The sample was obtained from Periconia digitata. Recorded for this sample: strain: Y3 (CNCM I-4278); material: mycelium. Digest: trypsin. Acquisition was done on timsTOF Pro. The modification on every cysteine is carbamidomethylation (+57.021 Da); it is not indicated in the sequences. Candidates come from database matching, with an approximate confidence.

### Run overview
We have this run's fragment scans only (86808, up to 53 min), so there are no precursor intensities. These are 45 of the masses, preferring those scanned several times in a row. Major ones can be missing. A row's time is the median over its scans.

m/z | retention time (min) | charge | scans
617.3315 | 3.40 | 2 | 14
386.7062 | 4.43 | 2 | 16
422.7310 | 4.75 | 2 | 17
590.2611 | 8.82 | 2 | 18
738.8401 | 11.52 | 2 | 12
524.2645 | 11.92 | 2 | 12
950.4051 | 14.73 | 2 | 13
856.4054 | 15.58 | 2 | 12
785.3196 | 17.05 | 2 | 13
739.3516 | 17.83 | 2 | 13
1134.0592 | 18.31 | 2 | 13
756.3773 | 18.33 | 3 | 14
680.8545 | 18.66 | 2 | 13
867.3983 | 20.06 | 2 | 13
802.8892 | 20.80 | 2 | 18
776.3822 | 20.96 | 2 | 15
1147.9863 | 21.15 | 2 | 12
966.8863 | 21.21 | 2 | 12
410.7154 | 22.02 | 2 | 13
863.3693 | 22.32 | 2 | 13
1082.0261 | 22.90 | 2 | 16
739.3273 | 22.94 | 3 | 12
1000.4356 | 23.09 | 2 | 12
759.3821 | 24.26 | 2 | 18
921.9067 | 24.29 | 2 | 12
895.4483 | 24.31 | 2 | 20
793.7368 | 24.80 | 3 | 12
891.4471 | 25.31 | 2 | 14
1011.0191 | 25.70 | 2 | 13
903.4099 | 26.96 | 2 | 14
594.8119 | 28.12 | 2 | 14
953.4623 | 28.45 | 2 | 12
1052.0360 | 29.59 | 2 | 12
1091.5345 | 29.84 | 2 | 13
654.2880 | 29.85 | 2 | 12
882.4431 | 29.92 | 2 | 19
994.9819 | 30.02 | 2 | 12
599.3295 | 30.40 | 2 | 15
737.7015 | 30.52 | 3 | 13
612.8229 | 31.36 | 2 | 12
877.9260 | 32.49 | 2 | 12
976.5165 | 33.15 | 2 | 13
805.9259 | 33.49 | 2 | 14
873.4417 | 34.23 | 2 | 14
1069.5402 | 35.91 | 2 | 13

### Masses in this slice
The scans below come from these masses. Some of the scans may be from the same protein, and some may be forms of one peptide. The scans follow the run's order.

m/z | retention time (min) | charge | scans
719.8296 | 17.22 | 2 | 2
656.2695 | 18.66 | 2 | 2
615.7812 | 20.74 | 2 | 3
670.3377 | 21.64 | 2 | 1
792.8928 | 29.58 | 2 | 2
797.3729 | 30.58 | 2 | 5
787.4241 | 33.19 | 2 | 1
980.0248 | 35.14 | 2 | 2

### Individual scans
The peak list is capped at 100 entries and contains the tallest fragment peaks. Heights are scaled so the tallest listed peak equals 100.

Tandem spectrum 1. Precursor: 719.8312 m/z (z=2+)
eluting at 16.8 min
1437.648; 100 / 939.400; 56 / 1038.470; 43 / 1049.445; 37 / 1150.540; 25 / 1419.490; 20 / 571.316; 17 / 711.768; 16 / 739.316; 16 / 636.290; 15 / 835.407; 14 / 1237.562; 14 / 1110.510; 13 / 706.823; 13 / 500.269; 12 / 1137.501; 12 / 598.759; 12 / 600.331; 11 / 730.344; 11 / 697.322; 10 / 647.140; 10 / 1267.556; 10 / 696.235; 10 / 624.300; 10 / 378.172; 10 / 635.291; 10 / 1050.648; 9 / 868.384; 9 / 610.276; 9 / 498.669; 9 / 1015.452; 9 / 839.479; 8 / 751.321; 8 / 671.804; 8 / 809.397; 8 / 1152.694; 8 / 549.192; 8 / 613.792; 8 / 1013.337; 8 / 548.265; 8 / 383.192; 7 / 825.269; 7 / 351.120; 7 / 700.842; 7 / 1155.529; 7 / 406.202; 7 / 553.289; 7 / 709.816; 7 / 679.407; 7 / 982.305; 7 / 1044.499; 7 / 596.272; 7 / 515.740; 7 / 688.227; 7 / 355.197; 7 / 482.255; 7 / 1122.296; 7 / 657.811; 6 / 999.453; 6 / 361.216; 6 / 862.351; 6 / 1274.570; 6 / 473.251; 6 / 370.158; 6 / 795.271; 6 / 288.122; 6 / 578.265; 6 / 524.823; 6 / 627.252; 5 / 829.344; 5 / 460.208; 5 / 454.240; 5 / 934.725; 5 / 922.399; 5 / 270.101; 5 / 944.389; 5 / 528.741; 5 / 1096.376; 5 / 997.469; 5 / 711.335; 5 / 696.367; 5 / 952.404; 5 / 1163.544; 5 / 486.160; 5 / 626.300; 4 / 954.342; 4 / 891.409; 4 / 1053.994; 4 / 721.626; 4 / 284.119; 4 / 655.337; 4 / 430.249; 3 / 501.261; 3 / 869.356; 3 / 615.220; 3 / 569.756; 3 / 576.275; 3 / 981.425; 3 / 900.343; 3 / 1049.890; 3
Marked peaks:
624.30	y5
739.32	y6
868.38	y7
939.40	y8
1038.47	y9
576.28	y10++
288.12	b3
500.27	b5
571.32	b6
1015.45	b10
383.19	b4-H2O
482.26	b5-H2O
553.29	b6-H2O
1274.57	b12-H2O
711.34	p-NH3++
Potential peptides: {"GETIVAEDEAYNK": 0.99}

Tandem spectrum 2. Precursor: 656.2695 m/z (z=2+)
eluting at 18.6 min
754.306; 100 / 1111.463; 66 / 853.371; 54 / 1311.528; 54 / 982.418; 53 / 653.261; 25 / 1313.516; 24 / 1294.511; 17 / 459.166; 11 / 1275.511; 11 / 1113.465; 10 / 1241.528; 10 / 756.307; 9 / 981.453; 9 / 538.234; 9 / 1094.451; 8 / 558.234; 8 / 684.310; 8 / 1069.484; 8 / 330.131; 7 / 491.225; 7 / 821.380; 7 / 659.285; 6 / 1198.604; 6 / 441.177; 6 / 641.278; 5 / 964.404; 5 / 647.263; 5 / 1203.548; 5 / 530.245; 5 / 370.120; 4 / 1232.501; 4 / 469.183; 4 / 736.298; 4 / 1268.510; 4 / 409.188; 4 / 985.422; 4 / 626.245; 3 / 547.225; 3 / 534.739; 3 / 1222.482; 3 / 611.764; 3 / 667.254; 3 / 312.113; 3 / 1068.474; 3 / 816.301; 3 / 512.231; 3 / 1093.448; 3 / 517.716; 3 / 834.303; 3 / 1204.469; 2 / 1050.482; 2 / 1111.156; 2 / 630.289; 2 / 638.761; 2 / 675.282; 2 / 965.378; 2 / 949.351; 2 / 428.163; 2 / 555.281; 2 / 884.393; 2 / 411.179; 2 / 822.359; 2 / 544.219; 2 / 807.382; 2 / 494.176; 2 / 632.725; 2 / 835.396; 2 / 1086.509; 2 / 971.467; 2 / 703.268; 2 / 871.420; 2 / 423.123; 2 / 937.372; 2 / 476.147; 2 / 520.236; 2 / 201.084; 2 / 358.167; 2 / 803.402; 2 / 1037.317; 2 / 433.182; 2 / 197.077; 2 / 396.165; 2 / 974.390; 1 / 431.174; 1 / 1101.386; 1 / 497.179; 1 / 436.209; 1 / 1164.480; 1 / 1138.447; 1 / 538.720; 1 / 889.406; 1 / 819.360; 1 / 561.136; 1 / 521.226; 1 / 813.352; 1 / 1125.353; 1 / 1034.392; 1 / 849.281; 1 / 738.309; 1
Marked peaks:
409.19	y3
538.23	y4
653.26	y5
754.31	y6
853.37	y7
982.42	y8
1111.46	y9
201.08	b2
330.13	b3
459.17	b4
558.23	b5
659.29	b6
1034.39	b9
736.30	y6-H2O
964.40	y8-H2O
965.38	y8-NH3
1093.45	y9-H2O
1094.45	y9-NH3
547.23	y9-H2O++
1222.48	y10-H2O
312.11	b3-H2O
641.28	b6-H2O
756.31	b7-H2O
431.17	a4
530.25	a5
647.26	p-H2O++
1311.53	p
Potential peptides: {"AEEEVTDEMMK": 0.99}

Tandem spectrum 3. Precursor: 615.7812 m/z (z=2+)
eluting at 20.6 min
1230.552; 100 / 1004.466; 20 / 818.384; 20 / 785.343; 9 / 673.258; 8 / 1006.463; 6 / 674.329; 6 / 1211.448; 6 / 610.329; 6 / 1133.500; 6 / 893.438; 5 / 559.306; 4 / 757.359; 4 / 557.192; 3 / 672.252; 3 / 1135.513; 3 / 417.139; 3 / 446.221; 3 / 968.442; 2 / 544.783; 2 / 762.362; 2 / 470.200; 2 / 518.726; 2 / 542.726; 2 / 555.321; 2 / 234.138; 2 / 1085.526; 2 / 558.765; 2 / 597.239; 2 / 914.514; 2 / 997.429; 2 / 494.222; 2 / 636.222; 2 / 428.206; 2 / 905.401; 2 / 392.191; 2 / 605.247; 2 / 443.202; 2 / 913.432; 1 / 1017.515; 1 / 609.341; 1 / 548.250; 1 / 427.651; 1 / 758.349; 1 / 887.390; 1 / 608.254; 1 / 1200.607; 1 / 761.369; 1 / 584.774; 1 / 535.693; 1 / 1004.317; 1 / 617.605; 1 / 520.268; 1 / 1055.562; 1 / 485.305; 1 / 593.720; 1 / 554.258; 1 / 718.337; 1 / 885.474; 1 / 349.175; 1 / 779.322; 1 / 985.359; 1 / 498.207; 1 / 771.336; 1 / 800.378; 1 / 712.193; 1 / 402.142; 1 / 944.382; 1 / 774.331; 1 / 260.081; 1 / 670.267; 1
Marked peaks:
349.18	y3
446.22	y4
559.31	y5
674.33	y6
761.37	y7
818.38	y8
1004.47	y9
1133.50	y10
470.20	b4
672.25	b6
785.34	b7
997.43	b9
428.21	y4-H2O
800.38	y8-H2O
494.22	y9-NH3++
1230.55	p
Potential peptides: {"PEWGSDIPDSK": 0.99}

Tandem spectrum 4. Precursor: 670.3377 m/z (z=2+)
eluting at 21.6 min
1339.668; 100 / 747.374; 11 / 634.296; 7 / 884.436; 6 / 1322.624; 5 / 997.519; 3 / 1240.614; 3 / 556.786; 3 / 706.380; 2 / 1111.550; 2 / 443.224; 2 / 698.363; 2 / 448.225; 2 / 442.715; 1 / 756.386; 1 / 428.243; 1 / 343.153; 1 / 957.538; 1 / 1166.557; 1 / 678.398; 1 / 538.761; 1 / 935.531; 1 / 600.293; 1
Marked peaks:
448.23	y3
634.30	y5
747.37	y6
884.44	y7
442.72	y7++
997.52	y8
1111.55	y9
1240.61	y10
343.15	b3
706.38	b6
1339.67	p
Potential peptides: {"VENLHLADCLR": 0.99}

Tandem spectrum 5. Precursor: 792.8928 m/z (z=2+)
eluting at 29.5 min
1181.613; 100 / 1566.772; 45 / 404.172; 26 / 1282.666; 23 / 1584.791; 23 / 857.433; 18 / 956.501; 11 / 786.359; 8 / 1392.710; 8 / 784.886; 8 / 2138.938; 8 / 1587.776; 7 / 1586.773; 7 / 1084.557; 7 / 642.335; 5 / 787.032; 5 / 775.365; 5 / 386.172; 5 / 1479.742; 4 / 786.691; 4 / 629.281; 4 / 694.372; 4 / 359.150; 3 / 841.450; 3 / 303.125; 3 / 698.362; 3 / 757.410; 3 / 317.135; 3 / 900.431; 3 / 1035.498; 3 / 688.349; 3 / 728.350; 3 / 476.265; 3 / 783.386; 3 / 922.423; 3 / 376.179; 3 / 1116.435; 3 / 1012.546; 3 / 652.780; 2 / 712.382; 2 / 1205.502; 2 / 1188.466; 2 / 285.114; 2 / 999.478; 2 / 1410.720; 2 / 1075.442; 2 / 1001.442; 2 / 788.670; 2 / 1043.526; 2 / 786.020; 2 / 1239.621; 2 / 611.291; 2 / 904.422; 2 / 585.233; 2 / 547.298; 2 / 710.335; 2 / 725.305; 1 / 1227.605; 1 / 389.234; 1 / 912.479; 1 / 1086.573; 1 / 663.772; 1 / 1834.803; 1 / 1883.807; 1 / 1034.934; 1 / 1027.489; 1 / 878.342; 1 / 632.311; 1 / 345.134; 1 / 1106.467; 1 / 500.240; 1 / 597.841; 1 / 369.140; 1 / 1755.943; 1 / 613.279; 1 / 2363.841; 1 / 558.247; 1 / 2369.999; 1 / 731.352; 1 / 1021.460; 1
Marked peaks:
389.23	y3
476.27	y4
547.30	y5
694.37	y6
857.43	y7
956.50	y8
1084.56	y10
1181.61	y11
1282.67	y12
1410.72	y13
303.13	b3
404.17	b4
558.25	b6
629.28	b7
728.35	b8
1392.71	y13-H2O
1479.74	y14-H2O
285.11	b3-H2O
386.17	b4-H2O
710.34	b8-H2O
1021.46	b10-NH3
376.18	a4
Potential peptides: {"SSQTPGAVYFASELK": 0.99}

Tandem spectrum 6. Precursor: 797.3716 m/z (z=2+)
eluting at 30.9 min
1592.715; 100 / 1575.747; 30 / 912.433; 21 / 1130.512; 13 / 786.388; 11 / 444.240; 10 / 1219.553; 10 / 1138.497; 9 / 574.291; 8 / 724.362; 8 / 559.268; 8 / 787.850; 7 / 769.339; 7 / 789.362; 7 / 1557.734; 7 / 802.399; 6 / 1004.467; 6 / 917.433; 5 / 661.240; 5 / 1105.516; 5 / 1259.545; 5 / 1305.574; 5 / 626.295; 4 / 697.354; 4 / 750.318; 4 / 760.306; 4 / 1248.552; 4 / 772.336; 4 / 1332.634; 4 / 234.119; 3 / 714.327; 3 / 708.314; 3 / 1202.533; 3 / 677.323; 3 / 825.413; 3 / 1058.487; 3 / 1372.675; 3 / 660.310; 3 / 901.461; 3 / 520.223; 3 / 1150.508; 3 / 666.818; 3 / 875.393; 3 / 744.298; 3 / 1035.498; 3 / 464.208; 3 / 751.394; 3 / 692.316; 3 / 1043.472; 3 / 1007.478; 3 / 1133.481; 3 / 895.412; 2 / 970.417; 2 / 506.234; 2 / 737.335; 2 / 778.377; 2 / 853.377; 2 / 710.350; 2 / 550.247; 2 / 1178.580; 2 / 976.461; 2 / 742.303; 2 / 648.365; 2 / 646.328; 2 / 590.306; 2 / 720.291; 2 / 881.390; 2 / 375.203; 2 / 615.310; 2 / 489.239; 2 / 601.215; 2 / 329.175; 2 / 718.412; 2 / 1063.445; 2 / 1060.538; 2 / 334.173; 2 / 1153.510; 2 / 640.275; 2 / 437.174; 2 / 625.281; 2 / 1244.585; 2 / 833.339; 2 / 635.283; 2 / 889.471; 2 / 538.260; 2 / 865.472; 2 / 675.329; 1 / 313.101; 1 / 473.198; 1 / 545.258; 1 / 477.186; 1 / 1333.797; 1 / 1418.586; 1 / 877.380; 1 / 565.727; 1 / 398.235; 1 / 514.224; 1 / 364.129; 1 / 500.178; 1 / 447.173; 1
Marked peaks:
444.24	y4
559.27	y5
786.39	y7
917.43	y8
1004.47	y9
1105.52	y10
1219.55	y11
1332.63	y12
666.82	y12++
375.20	b3
489.24	b4
677.32	b6
1035.50	b9
1150.51	b10
329.18	y3-H2O
1202.53	y11-NH3
660.31	b6-NH3
1133.48	b10-NH3
234.12	a2
Potential peptides: {"NFLNTSMNIDPAEK": 0.99}

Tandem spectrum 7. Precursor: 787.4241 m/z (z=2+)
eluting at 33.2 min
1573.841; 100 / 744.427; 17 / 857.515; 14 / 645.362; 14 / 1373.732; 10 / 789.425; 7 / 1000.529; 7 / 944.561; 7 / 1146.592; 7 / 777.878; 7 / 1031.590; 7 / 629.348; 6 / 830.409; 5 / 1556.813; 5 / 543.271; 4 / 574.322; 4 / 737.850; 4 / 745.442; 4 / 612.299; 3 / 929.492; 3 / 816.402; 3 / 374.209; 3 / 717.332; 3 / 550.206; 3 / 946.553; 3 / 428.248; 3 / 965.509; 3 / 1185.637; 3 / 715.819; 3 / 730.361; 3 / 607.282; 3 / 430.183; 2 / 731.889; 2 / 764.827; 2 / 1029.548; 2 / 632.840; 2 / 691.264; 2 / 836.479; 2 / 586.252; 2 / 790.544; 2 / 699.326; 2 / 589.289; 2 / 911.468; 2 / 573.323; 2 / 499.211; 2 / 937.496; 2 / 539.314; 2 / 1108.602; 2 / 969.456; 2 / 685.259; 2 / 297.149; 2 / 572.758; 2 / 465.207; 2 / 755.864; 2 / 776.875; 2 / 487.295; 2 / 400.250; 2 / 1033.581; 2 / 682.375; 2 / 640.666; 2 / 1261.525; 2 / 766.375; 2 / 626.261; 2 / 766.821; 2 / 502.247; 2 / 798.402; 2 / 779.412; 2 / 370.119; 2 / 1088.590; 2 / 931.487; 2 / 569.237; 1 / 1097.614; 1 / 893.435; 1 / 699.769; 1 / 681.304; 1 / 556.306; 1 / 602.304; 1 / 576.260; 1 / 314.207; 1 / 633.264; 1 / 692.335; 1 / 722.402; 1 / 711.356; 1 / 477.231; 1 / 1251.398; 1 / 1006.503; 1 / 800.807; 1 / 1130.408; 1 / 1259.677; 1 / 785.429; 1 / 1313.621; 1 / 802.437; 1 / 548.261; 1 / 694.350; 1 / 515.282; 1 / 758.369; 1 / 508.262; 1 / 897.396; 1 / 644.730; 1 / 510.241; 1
Marked peaks:
374.21	y3
487.30	y4
574.32	y5
645.36	y6
744.43	y7
857.52	y8
944.56	y9
1031.59	y10
1146.59	y11
1259.68	y12
1373.73	y14
428.25	b5
543.27	b6
717.33	b8
830.41	b9
929.49	b10
1000.53	b11
556.31	y5-H2O
297.15	b4-H2O
612.30	b7-H2O
699.33	b8-H2O
911.47	b10-H2O
400.25	a5
1573.84	p
Potential peptides: {"LSGGLDSSLVASIAQR": 0.99}

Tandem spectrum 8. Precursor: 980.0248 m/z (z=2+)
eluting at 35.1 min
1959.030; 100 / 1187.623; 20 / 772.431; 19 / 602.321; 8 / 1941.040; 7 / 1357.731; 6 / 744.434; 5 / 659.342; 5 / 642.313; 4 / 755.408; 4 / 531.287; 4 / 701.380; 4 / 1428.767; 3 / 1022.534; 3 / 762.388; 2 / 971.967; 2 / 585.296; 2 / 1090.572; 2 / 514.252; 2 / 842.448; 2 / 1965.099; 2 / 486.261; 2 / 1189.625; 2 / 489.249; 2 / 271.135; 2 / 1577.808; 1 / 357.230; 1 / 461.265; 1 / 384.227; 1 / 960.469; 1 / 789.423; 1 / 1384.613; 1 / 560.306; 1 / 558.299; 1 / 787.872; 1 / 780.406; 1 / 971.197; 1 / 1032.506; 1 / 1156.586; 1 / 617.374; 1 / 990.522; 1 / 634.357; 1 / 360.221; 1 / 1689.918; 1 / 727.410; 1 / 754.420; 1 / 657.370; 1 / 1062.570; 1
Marked peaks:
360.22	y3
461.27	y4
762.39	y7
1090.57	y10
1187.62	y11
1357.73	y13
1428.77	y14
271.14	b3
384.23	b4
531.29	b5
602.32	b6
659.34	b7
772.43	b8
486.26	y9-H2O++
514.25	b5-NH3
585.30	b6-NH3
642.31	b7-NH3
754.42	b8-H2O
755.41	b8-NH3
744.43	a8
1959.03	p
Potential peptides: {"QAAIFAGLPTNIEATTVNK": 0.99}

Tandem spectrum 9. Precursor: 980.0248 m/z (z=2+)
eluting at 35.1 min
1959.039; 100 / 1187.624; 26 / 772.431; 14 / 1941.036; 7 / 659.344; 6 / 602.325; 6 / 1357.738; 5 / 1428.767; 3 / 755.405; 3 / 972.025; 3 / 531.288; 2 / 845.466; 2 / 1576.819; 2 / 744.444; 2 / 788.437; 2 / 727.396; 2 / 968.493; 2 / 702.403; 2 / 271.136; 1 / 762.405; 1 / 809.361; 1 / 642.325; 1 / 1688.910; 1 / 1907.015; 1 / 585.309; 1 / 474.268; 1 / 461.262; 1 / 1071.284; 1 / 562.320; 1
Same precursor as scan 8 and at about the same time. Recurring here: that scan's b5, b6, b7, b8, y7, y11, y13 and y14.
Marked peaks:
562.32	y5
762.41	y7
1187.62	y11
1357.74	y13
1428.77	y14
788.44	y15++
1688.91	y16
271.14	b3
531.29	b5
602.33	b6
659.34	b7
772.43	b8
585.31	b6-NH3
642.33	b7-NH3
755.41	b8-NH3
1959.04	p
Potential peptides: {"QAAIFAGLPTNIEATTVNK": 0.90}

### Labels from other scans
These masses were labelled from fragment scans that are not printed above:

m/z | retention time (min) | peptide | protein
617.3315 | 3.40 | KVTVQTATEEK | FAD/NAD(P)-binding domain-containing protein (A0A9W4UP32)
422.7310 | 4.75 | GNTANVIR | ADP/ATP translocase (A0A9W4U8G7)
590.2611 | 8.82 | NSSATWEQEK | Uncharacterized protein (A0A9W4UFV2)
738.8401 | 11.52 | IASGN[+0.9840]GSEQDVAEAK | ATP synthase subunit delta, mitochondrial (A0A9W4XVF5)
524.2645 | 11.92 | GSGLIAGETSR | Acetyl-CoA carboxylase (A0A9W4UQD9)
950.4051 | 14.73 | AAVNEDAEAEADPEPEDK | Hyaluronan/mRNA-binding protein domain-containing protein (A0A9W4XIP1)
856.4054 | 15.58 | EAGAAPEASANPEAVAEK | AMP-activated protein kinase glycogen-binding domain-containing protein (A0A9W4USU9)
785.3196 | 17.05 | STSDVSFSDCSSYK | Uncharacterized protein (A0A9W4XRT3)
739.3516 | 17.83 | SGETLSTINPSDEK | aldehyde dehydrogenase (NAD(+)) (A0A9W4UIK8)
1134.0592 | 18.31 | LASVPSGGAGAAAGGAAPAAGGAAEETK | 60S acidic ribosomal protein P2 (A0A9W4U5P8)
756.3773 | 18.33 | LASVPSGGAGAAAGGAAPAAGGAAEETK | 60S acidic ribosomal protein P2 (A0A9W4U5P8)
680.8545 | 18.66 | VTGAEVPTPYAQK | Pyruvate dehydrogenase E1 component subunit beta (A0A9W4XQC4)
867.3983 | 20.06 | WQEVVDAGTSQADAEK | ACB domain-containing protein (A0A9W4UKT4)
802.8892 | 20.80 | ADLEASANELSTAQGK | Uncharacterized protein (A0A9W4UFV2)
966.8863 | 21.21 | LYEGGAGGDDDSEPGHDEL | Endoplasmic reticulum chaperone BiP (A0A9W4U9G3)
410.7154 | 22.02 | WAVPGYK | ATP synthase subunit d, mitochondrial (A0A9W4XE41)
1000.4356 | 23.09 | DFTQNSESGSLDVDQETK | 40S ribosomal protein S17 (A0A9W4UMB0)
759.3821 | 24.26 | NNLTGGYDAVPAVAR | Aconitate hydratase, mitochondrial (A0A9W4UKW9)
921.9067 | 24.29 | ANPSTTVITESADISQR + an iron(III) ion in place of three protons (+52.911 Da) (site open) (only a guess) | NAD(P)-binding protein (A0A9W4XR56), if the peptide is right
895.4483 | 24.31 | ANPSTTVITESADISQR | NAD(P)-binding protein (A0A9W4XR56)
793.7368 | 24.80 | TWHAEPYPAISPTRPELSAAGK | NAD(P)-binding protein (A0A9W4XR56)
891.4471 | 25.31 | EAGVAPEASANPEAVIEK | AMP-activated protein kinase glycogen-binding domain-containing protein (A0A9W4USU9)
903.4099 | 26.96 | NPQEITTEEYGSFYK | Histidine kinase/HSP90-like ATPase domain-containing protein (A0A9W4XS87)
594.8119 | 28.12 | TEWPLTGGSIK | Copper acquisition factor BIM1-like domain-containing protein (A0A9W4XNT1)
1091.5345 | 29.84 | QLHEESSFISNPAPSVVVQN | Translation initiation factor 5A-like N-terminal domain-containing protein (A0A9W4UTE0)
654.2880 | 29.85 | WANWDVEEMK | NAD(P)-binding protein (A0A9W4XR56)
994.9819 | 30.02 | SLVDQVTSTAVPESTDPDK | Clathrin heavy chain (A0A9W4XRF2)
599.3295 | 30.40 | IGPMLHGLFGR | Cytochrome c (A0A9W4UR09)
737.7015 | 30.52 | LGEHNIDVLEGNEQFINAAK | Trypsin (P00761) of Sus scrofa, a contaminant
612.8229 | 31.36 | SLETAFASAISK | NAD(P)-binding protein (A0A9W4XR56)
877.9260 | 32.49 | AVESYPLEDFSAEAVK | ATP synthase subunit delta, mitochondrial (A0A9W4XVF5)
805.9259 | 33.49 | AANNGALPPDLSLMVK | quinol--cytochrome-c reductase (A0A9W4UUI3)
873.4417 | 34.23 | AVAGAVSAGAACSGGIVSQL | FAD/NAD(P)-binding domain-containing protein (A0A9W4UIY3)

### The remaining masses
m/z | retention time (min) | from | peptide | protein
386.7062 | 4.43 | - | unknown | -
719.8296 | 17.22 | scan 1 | GETIVAEDEAYNK | acetyl-CoA C-acetyltransferase (A0A9W4UAJ7)
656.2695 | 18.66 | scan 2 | AEEEVTDEMMK | asparagine synthase (glutamine-hydrolyzing) (A0A9W4UNM5)
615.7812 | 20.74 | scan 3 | PEWGSDIPDSK | asparagine synthase (glutamine-hydrolyzing) (A0A9W4UNM5)
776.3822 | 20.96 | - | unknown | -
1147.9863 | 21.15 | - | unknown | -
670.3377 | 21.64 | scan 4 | VENLHLADCLR | asparagine synthase (glutamine-hydrolyzing) (A0A9W4UNM5)
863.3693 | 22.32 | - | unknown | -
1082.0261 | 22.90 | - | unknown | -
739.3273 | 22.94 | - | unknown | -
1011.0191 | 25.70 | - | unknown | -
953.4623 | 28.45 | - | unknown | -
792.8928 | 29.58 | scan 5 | SSQTPGAVYFASELK | asparagine synthase (glutamine-hydrolyzing) (A0A9W4UNM5)
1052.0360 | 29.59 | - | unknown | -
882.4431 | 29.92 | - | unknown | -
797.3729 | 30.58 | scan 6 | NFLNTSMNIDPAEK | asparagine synthase (glutamine-hydrolyzing) (A0A9W4UNM5)
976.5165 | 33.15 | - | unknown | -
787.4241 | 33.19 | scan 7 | LSGGLDSSLVASIAQR | asparagine synthase (glutamine-hydrolyzing) (A0A9W4UNM5)
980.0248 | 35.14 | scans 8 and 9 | QAAIFAGLPTNIEATTVNK | acetyl-CoA C-acetyltransferase (A0A9W4UAJ7)
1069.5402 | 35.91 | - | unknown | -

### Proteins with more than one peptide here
- Scans 1, 8 and 9: 2 peptides of acetyl-CoA C-acetyltransferase (PDIGIT_LOCUS3746, A0A9W4UAJ7). These scans cover residues 104-122 and 245-257 of its 434 residues.
- Scans 2, 3, 4, 5, 6 and 7: 6 peptides of asparagine synthase (glutamine-hydrolyzing) (PDIGIT_LOCUS11297, A0A9W4UNM5). These scans cover residues 150-164, 236-251, 404-414, 434-447, 503-513 and 517-527 of its 577 residues.